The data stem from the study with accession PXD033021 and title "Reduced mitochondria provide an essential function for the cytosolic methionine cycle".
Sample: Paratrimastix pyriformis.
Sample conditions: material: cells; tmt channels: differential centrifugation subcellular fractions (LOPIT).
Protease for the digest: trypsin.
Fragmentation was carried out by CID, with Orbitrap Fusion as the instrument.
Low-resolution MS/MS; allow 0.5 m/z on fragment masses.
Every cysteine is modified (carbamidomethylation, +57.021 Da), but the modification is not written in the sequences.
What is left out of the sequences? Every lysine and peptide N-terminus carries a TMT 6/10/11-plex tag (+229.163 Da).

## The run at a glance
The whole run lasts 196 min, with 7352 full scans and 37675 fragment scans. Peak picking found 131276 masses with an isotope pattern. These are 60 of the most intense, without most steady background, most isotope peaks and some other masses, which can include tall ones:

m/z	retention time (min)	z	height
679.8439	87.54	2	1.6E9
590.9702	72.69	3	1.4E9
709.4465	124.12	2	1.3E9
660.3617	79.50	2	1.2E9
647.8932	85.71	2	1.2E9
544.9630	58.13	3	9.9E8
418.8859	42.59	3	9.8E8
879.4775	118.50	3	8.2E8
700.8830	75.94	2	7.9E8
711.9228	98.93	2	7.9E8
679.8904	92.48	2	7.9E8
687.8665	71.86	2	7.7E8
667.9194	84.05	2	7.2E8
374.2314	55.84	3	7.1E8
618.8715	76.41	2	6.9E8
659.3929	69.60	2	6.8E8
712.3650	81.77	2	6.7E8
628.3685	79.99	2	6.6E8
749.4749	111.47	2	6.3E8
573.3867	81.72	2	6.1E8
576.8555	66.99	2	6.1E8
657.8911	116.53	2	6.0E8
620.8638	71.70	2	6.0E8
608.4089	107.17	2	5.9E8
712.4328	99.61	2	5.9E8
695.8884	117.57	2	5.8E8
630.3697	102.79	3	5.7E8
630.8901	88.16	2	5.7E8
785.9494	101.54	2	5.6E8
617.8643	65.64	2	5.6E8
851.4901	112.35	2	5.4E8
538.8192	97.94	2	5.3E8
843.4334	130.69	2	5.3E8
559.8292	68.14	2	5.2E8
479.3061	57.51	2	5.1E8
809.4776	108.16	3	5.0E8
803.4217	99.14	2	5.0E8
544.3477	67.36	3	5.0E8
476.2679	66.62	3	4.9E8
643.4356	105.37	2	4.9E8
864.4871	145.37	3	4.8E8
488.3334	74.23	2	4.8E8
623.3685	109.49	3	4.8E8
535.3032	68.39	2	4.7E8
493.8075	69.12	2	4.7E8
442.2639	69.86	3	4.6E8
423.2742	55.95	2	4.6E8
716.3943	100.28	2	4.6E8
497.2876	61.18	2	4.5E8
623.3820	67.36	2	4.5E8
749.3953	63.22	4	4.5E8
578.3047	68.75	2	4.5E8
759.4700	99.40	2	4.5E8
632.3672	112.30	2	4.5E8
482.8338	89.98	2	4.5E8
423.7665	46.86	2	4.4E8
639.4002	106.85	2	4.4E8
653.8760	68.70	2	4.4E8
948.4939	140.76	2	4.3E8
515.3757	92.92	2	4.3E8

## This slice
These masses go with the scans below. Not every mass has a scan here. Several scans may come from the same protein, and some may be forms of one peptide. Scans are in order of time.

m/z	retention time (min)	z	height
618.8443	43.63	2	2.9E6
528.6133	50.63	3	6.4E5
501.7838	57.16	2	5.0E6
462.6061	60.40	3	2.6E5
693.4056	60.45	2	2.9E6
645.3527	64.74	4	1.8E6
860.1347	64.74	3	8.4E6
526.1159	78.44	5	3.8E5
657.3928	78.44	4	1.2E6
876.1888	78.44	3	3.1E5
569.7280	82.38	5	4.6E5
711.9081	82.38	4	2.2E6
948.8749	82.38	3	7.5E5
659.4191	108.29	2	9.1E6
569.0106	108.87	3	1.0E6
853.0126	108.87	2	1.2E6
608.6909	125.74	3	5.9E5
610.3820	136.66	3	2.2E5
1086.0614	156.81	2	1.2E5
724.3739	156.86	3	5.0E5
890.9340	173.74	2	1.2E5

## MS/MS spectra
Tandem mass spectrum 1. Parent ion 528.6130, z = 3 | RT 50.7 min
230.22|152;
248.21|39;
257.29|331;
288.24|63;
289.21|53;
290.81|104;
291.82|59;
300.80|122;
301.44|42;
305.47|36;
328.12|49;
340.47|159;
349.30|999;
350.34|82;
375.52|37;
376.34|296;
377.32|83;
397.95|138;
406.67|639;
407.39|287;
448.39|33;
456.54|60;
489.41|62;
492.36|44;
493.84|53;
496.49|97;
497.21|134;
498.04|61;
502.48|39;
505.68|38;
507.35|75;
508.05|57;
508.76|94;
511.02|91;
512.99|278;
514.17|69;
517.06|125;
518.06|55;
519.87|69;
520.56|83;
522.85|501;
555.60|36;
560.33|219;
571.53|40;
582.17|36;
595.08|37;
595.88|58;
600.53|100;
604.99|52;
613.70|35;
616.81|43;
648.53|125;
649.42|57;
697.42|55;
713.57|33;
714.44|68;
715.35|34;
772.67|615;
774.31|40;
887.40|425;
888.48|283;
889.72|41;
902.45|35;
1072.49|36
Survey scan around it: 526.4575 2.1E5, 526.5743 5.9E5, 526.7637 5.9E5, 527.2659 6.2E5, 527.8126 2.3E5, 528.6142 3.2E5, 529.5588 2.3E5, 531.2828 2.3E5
Best candidate: GAMAPDDPSHK
Chance of being right: 99%
Not ruled out: none found
Source protein: Uncharacterized protein (PAPYR_2136, A0ABQ8UQW6)
Peaks accounted for: [(257.29, "y2 2+"), (300.80, "y3 2+"), (349.30, "y4 2+"), (376.34, "y1"), (377.32, "y1 isotope"), (397.95, "y5-H2O 2+"), (406.67, "y5 2+"), (489.41, "b3"), (496.49, "y2-NH3"), (512.99, "y7 2+"), (522.85, "parent-H2O 3+"), (560.33, "b4"), (600.53, "y3"), (697.42, "y4"), (772.67, "b6"), (887.40, "b7"), (888.48, "b7 isotope")]

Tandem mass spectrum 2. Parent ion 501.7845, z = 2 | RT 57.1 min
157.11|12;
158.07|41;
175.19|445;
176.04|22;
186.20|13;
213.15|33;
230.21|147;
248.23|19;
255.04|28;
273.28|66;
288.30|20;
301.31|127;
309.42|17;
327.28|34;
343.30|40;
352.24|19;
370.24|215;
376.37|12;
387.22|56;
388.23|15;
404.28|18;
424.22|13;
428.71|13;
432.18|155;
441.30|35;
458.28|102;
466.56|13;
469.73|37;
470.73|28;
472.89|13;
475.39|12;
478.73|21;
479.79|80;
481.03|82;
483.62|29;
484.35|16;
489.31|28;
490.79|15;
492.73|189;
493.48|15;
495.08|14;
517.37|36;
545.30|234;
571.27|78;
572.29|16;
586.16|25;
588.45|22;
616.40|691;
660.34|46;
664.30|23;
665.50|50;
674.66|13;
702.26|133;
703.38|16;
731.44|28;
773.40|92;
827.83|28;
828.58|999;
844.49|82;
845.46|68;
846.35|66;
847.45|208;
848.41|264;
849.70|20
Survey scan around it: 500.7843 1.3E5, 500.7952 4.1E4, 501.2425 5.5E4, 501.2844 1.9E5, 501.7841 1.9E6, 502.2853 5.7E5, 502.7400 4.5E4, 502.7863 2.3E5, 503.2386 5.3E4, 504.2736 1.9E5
Best candidate: AMIAPDR
Chance of being right: 99%
Not ruled out: none found
Source protein: Nucleolar GTP-binding protein 2 (PAPYR_4925, A0ABQ8UL22)
Peaks accounted for: [(158.07, "y1-NH3"), (175.19, "y1"), (301.31, "b1"), (370.24, "y3-NH3"), (387.22, "y3"), (388.23, "y3 isotope"), (432.18, "b2"), (441.30, "y4-NH3"), (458.28, "y4"), (492.73, "parent-H2O 2+"), (517.37, "a3"), (545.30, "b3"), (571.27, "y5"), (572.29, "y5 isotope"), (588.45, "a4"), (616.40, "b4"), (702.26, "y6"), (703.38, "y6 isotope"), (828.58, "b6")]

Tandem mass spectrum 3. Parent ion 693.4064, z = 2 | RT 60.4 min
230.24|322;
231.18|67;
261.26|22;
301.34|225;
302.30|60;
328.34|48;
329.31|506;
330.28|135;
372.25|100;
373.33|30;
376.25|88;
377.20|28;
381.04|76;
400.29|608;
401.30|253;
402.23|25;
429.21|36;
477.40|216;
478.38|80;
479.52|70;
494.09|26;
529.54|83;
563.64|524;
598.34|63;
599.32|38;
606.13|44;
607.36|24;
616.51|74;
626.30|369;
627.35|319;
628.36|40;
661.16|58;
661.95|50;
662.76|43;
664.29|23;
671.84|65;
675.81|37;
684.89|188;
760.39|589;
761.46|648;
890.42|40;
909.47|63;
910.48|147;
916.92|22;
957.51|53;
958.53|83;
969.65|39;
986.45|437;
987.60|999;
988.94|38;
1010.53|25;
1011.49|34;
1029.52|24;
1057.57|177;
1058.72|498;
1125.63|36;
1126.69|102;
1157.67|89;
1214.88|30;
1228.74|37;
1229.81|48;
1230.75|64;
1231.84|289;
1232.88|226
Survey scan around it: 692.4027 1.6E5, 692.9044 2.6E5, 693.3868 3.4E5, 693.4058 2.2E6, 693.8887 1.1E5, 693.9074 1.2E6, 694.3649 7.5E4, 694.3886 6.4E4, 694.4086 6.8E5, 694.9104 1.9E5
Best candidate: VAPEPGETK
Chance of being right: 99%
Not ruled out: none found
Source protein: Nucleolar GTP-binding protein 2 (PAPYR_4925, A0ABQ8UL22)
Peaks accounted for: [(301.34, "a1"), (329.31, "b1"), (372.25, "a2"), (376.25, "y1"), (377.20, "y1 isotope"), (400.29, "b2"), (477.40, "y2"), (478.38, "y2 isotope"), (529.54, "y8 2+"), (598.34, "a4"), (626.30, "b4"), (760.39, "y5"), (909.47, "b7"), (986.45, "y7"), (1010.53, "b8"), (1057.57, "y8")]

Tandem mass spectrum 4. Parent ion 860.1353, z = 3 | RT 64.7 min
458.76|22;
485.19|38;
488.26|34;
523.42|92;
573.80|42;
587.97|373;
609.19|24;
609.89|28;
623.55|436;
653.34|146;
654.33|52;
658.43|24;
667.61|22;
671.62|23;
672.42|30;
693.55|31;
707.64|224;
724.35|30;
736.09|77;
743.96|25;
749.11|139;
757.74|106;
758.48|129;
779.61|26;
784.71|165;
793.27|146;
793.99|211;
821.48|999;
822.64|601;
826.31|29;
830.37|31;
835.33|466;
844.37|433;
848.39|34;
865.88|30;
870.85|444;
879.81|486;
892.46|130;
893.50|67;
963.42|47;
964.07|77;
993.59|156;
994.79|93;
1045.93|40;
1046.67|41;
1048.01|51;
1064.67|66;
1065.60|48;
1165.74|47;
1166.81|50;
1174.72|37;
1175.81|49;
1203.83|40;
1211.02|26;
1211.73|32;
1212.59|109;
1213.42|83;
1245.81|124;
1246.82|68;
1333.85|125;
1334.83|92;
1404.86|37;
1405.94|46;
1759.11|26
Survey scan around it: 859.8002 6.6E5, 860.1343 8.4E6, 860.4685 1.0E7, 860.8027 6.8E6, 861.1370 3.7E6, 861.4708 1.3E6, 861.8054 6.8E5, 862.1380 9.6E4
Best candidate: EEAKEEAPATATAPAPAPAAAR
Chance of being right: 99%
Not ruled out: none found
Source protein: Nucleolar GTP-binding protein 2 (PAPYR_4925, A0ABQ8UL22)
Peaks accounted for: [(458.76, "b4 2+"), (485.19, "y5"), (488.26, "b2"), (523.42, "b5 2+"), (587.97, "b6 2+"), (609.89, "y14-H2O 2+"), (623.55, "b7 2+"), (653.34, "y7"), (654.33, "y7 isotope"), (658.43, "y15-H2O 2+"), (667.61, "y15 2+"), (707.64, "b9 2+"), (724.35, "y8"), (749.11, "b10-H2O 2+"), (757.74, "b10 2+"), (784.71, "b11-H2O 2+"), (793.27, "b11 2+"), (821.48, "y9"), (822.64, "y9 isotope"), (835.33, "b12-H2O 2+ or b12-NH3 2+"), (844.37, "b12 2+"), (870.85, "b13-H2O 2+ or b13-NH3 2+"), (879.81, "b13 2+"), (892.46, "y10"), (893.50, "y10 isotope"), (993.59, "y11"), (1064.67, "y12"), (1065.60, "y12 isotope"), (1165.74, "y13"), (1174.72, "b6"), (1245.81, "b7"), (1246.82, "b7 isotope"), (1333.85, "y15"), (1334.83, "y15 isotope"), (1404.86, "y16")]

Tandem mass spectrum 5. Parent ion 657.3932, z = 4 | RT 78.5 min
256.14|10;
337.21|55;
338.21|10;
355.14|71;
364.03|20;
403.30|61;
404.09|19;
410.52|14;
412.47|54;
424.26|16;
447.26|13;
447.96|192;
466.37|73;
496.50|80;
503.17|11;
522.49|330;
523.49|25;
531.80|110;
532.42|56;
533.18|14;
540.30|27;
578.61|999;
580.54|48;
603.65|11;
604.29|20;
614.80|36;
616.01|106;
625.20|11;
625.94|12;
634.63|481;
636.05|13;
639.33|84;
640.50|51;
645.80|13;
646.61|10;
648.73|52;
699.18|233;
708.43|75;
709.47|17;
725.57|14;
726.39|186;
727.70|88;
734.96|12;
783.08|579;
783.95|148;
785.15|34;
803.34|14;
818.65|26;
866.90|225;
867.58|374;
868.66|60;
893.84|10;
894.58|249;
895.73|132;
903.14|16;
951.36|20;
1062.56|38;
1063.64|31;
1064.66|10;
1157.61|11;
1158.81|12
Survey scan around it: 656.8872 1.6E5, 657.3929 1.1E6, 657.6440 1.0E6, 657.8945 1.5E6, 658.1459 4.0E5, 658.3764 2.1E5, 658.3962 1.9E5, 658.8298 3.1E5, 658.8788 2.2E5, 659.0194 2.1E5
Best candidate: AAPAVSPAPAPAPAPATPEKK
Chance of being right: 90%
Not ruled out: none found
Source protein: Nucleolar GTP-binding protein 2 (PAPYR_4925, A0ABQ8UL22)
Peaks accounted for: [(447.96, "b8 2+"), (496.50, "b9 2+"), (522.49, "y11 3+"), (531.80, "b10 2+"), (540.30, "b4"), (578.61, "y13 3+"), (580.54, "b11 2+"), (614.80, "y7 2+"), (616.01, "b12 2+"), (634.63, "y15 3+"), (639.33, "b5"), (699.18, "y9 2+"), (708.43, "b6-H2O"), (709.47, "b6-H2O isotope"), (726.39, "b6"), (783.08, "y11 2+"), (818.65, "y12 2+"), (866.90, "y13 2+"), (894.58, "b8"), (895.73, "b8 isotope"), (951.36, "y15 2+"), (1062.56, "b10"), (1063.64, "b10 isotope")]

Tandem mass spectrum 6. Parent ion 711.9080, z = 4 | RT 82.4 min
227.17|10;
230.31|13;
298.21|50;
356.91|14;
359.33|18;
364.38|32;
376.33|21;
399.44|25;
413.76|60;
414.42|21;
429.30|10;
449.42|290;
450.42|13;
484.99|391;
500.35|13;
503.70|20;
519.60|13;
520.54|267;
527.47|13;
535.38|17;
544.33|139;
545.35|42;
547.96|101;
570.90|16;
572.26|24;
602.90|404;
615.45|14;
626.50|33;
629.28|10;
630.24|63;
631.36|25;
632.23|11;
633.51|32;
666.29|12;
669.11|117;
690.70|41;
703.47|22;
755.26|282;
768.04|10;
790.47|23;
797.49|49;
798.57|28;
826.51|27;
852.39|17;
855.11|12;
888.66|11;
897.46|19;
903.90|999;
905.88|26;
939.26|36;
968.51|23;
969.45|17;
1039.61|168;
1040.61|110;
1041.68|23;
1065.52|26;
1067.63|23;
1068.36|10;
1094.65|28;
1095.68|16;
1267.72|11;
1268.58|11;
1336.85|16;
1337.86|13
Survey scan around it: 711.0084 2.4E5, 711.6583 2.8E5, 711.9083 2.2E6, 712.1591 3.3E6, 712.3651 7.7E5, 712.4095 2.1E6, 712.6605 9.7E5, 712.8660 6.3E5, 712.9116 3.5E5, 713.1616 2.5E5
Best candidate: EEAAPVAAAPEAPAEAAKPAPAK
Chance of being right: 99%
Not ruled out: none found
Source protein: Nucleolar GTP-binding protein 2 (PAPYR_4925, A0ABQ8UL22)
Peaks accounted for: [(376.33, "y1"), (449.42, "b7 2+"), (484.99, "b8 2+"), (503.70, "y11 3+"), (520.54, "b9 2+"), (544.33, "y3"), (545.35, "y3 isotope"), (602.90, "y14 3+"), (626.50, "y15 3+"), (630.24, "b4"), (631.36, "b4 isotope"), (633.51, "b11 2+"), (669.11, "b12 2+"), (755.26, "y11 2+"), (790.47, "y12 2+"), (826.51, "b6"), (903.90, "y14 2+"), (939.26, "y15 2+"), (968.51, "b8"), (969.45, "b8 isotope"), (1039.61, "b9"), (1040.61, "b9 isotope")]

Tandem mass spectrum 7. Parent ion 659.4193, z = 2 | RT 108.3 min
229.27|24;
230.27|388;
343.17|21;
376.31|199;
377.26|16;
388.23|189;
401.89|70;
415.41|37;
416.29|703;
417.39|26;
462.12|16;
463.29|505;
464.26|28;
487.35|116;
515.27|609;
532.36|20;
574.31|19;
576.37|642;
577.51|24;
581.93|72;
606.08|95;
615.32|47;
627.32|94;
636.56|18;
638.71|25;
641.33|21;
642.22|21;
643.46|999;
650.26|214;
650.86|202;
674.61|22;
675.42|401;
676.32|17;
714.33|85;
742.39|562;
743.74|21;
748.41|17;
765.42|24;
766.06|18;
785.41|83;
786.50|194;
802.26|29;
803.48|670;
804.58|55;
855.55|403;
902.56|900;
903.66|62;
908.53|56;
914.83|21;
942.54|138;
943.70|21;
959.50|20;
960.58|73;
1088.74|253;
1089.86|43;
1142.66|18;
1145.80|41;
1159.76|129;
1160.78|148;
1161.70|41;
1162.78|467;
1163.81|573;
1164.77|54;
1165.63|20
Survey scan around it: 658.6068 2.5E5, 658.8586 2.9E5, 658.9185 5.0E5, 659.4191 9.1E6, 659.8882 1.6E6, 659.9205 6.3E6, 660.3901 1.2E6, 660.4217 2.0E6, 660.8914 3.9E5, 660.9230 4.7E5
Best candidate: WVQVLSK
Chance of being right: 99%
Not ruled out: none found
Source protein: Nucleolar GTP-binding protein 2 (PAPYR_4925, A0ABQ8UL22)
Peaks accounted for: [(376.31, "y1"), (377.26, "y1 isotope"), (388.23, "a1"), (416.29, "b1"), (417.39, "b1 isotope"), (463.29, "y2"), (464.26, "y2 isotope"), (487.35, "a2"), (515.27, "b2"), (576.37, "y3"), (577.51, "y3 isotope"), (615.32, "a3"), (643.46, "b3"), (650.26, "parent-H2O 2+"), (675.42, "y4"), (676.32, "y4 isotope"), (714.33, "a4"), (742.39, "b4"), (785.41, "y5-H2O"), (786.50, "y5-NH3"), (803.48, "y5"), (804.58, "y5 isotope"), (855.55, "b5"), (902.56, "y6"), (903.66, "y6 isotope"), (942.54, "b6"), (943.70, "b6 isotope")]

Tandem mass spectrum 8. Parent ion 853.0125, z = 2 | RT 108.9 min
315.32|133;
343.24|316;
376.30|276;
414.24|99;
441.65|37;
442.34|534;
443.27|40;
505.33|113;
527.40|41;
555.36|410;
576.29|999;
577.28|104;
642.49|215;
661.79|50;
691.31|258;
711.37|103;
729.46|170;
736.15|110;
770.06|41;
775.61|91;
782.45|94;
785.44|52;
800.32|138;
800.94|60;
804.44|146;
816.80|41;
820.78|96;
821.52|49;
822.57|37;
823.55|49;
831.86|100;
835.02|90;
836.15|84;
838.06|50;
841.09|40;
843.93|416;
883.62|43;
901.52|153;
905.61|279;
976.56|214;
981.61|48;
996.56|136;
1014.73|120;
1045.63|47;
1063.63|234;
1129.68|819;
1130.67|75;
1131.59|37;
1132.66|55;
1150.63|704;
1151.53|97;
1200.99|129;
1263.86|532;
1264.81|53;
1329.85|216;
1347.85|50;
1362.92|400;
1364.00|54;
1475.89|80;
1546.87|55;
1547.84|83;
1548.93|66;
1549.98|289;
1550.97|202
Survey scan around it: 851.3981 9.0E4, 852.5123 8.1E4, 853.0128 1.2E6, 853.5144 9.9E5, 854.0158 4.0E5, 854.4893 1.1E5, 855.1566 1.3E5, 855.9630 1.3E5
Best candidate: LVISSATLDAEK
Chance of being right: 99%
Not ruled out: none found
Source protein: RNA helicase (PAPYR_7523, A0ABQ8UGY0)
Peaks accounted for: [(315.32, "a1"), (343.24, "b1"), (376.30, "y1"), (414.24, "a2"), (442.34, "b2"), (443.27, "b2 isotope"), (505.33, "y2"), (527.40, "a3"), (555.36, "b3"), (576.29, "y3"), (577.28, "y3 isotope"), (642.49, "b4"), (691.31, "y4"), (711.37, "b5-H2O"), (729.46, "b5"), (782.45, "b6-H2O"), (804.44, "y5"), (843.93, "parent-H2O 2+"), (883.62, "b7-H2O"), (901.52, "b7"), (905.61, "y6"), (976.56, "y7"), (996.56, "b8-H2O"), (1014.73, "b8"), (1045.63, "y8-H2O"), (1063.63, "y8"), (1129.68, "b9"), (1130.67, "b9 isotope"), (1132.66, "y9-H2O"), (1150.63, "y9"), (1151.53, "y9 isotope"), (1263.86, "y10"), (1264.81, "y10 isotope"), (1329.85, "b11"), (1362.92, "y11"), (1364.00, "y11 isotope")]

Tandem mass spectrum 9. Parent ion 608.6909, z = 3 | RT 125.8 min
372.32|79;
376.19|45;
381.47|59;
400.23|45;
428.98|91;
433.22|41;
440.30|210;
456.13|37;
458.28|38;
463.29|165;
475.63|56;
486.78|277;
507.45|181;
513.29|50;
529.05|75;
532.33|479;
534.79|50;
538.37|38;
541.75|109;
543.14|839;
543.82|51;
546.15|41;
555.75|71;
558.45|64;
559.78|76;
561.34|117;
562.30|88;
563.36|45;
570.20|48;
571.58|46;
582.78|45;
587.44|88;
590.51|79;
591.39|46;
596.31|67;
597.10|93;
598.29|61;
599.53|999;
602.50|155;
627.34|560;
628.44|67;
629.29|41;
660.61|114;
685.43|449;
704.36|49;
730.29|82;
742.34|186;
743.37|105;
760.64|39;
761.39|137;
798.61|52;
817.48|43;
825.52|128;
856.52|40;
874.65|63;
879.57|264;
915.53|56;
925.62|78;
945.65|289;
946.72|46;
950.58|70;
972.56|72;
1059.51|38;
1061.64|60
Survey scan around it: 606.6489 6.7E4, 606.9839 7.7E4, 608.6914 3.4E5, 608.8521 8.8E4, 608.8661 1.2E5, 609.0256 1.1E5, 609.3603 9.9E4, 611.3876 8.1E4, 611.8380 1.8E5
Best candidate: FLAVTLAHDPLLER
Chance of being right: 99%
Not ruled out: none found
Source protein: Uncharacterized protein (PAPYR_2136, A0ABQ8UQW6)
Peaks accounted for: [(440.30, "y7 2+"), (513.29, "y4-NH3"), (532.33, "y9 2+"), (541.75, "b8 2+"), (561.34, "b3"), (582.78, "y10 2+"), (599.53, "b9 2+"), (627.34, "y5"), (628.44, "y5 isotope"), (660.61, "b4"), (704.36, "b11 2+"), (742.34, "y6"), (743.37, "y6 isotope"), (761.39, "b5"), (825.52, "b13 2+"), (856.52, "b6-H2O"), (874.65, "b6"), (879.57, "y7"), (945.65, "b7"), (946.72, "b7 isotope"), (950.58, "y8")]

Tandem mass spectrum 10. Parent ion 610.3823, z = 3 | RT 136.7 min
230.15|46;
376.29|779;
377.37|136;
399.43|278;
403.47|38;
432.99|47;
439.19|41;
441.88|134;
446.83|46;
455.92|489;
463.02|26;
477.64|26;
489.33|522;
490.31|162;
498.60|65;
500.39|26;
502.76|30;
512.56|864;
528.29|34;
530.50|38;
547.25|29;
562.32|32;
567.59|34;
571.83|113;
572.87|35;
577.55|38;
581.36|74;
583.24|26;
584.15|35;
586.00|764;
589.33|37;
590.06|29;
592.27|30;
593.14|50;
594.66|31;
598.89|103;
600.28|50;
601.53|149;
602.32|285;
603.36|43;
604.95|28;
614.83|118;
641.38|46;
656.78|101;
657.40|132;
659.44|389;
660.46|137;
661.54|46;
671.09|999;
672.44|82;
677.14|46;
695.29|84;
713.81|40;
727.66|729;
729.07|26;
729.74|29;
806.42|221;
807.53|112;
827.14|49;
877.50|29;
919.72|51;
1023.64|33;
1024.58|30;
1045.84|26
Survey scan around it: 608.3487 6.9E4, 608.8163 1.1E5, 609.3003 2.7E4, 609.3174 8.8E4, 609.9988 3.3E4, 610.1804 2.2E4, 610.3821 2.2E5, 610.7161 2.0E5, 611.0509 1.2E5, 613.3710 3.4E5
Best candidate: TLHTDILFGLLK
Chance of being right: 99%
Not ruled out: none found
Source protein: RNA helicase (PAPYR_7523, A0ABQ8UGY0)
Peaks accounted for: [(376.29, "y1"), (377.37, "y1 isotope"), (399.43, "b5 2+"), (455.92, "b6 2+"), (489.33, "y2"), (490.31, "y2 isotope"), (512.56, "b7 2+"), (581.36, "b3"), (586.00, "b8 2+"), (602.32, "y3"), (603.36, "y3 isotope"), (614.83, "b9 2+"), (659.44, "y4"), (660.46, "y4 isotope"), (671.09, "b10 2+"), (727.66, "b11 2+"), (806.42, "y5"), (807.53, "y5 isotope"), (919.72, "y6"), (1023.64, "b7")]

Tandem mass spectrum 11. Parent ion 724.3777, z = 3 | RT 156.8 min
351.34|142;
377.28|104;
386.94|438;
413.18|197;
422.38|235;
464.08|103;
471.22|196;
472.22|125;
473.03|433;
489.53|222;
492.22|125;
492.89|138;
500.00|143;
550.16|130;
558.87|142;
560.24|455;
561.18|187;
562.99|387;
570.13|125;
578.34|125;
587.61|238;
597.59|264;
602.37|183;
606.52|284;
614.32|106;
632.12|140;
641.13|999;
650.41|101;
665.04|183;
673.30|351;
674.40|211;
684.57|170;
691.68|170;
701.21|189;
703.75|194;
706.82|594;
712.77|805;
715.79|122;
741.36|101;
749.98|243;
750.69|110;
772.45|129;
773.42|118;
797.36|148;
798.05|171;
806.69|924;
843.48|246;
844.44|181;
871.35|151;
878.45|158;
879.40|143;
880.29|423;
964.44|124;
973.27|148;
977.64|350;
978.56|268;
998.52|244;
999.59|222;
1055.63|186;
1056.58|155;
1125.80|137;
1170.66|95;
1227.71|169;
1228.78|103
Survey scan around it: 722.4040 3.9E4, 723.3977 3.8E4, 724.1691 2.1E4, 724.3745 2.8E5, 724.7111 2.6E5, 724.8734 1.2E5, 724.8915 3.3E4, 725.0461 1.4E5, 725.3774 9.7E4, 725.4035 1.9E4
Best candidate: FPQVAATGDGPDIIFWAH
Chance of being right: 99%
Not ruled out: none found
Source protein: Maltose/maltodextrin-binding periplasmic protein (malE, P0AEX9, Escherichia coli)
Peaks accounted for: [(377.28, "b1"), (386.94, "b5 2+"), (413.18, "y3"), (558.87, "b9 2+"), (560.24, "y4"), (561.18, "y4 isotope"), (578.34, "b10-H2O 2+"), (602.37, "b3"), (614.32, "y11 2+"), (665.04, "y12 2+"), (673.30, "y5"), (749.98, "b13 2+"), (772.45, "b5"), (806.69, "b14 2+"), (843.48, "b6"), (880.29, "b15 2+"), (973.27, "b16 2+"), (998.52, "y8"), (1055.63, "y9"), (1056.58, "y9 isotope"), (1170.66, "y10"), (1227.71, "y11"), (1228.78, "y11 isotope")]

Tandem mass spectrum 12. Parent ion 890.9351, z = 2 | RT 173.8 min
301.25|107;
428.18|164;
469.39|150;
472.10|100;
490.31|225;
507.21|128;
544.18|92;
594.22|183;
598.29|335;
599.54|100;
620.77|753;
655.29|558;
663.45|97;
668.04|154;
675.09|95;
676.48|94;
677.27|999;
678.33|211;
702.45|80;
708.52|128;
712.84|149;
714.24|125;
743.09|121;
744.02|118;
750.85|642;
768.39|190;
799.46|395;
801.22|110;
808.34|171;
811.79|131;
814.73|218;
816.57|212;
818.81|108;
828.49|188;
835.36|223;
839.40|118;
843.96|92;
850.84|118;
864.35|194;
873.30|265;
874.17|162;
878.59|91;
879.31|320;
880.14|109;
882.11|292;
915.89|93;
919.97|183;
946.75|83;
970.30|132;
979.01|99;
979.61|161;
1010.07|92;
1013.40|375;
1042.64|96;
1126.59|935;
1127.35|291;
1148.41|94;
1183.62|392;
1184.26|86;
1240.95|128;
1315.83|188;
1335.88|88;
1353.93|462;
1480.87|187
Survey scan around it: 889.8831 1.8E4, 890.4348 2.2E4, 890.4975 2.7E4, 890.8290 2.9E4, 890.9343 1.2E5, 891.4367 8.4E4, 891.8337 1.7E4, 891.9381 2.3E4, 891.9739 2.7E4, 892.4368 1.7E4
Best candidate: APAEDDGGALGGLFDF
Chance of being right: 99%
Not ruled out: none found
Source protein: 60S acidic ribosomal protein P1 (PAPYR_11748, A0ABQ8U5K9)
Peaks accounted for: [(301.25, "b1"), (428.18, "y3"), (469.39, "b3"), (598.29, "y5 or b4"), (655.29, "y6"), (768.39, "y7"), (828.49, "b6"), (839.40, "y8"), (882.11, "parent-H2O 2+"), (1013.40, "b9"), (1126.59, "b10"), (1183.62, "y12 or b11"), (1353.93, "b13"), (1480.87, "y15")]

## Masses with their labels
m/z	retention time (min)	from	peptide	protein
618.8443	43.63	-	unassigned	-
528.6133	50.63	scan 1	GAMAPDDPSHK	Uncharacterized protein (A0ABQ8UQW6)
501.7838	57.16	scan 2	AMIAPDR	Nucleolar GTP-binding protein 2 (A0ABQ8UL22)
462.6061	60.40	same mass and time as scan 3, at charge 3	VAPEPGETK	Nucleolar GTP-binding protein 2 (A0ABQ8UL22)
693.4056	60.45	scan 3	VAPEPGETK	Nucleolar GTP-binding protein 2 (A0ABQ8UL22)
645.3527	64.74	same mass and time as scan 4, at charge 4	EEAKEEAPATATAPAPAPAAAR	Nucleolar GTP-binding protein 2 (A0ABQ8UL22)
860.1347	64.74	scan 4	EEAKEEAPATATAPAPAPAAAR	Nucleolar GTP-binding protein 2 (A0ABQ8UL22)
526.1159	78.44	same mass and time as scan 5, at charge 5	AAPAVSPAPAPAPAPATPEKK	Nucleolar GTP-binding protein 2 (A0ABQ8UL22)
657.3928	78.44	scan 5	AAPAVSPAPAPAPAPATPEKK	Nucleolar GTP-binding protein 2 (A0ABQ8UL22)
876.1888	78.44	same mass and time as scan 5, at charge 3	AAPAVSPAPAPAPAPATPEKK	Nucleolar GTP-binding protein 2 (A0ABQ8UL22)
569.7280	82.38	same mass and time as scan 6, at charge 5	EEAAPVAAAPEAPAEAAKPAPAK	Nucleolar GTP-binding protein 2 (A0ABQ8UL22)
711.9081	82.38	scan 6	EEAAPVAAAPEAPAEAAKPAPAK	Nucleolar GTP-binding protein 2 (A0ABQ8UL22)
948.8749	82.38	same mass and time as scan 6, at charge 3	EEAAPVAAAPEAPAEAAKPAPAK	Nucleolar GTP-binding protein 2 (A0ABQ8UL22)
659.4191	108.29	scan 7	WVQVLSK	Nucleolar GTP-binding protein 2 (A0ABQ8UL22)
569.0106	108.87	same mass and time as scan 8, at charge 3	LVISSATLDAEK	RNA helicase (A0ABQ8UGY0)
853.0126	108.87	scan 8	LVISSATLDAEK	RNA helicase (A0ABQ8UGY0)
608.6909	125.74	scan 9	FLAVTLAHDPLLER	Uncharacterized protein (A0ABQ8UQW6)
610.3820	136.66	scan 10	TLHTDILFGLLK	RNA helicase (A0ABQ8UGY0)
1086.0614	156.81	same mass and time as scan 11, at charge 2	FPQVAATGDGPDIIFWAH	malE
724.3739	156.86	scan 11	FPQVAATGDGPDIIFWAH	malE
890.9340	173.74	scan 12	APAEDDGGALGGLFDF	60S acidic ribosomal protein P1 (A0ABQ8U5K9)

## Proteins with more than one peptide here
- Scans 1 and 9: 2 peptides of Uncharacterized protein (PAPYR_2136, A0ABQ8UQW6). These scans cover residues 225-235 and 324-337 of its 828 residues.
- Scans 2, 3, 4, 5, 6 and 7: 6 peptides of Nucleolar GTP-binding protein 2 (PAPYR_4925, A0ABQ8UL22). These scans cover residues 58-64, 284-290, 354-362, 677-698, 715-737 and 834-854 of its 923 residues.
- Scans 8 and 10: 2 peptides of RNA helicase (PAPYR_7523, A0ABQ8UGY0). These scans cover residues 878-889 and 900-911 of its 1371 residues.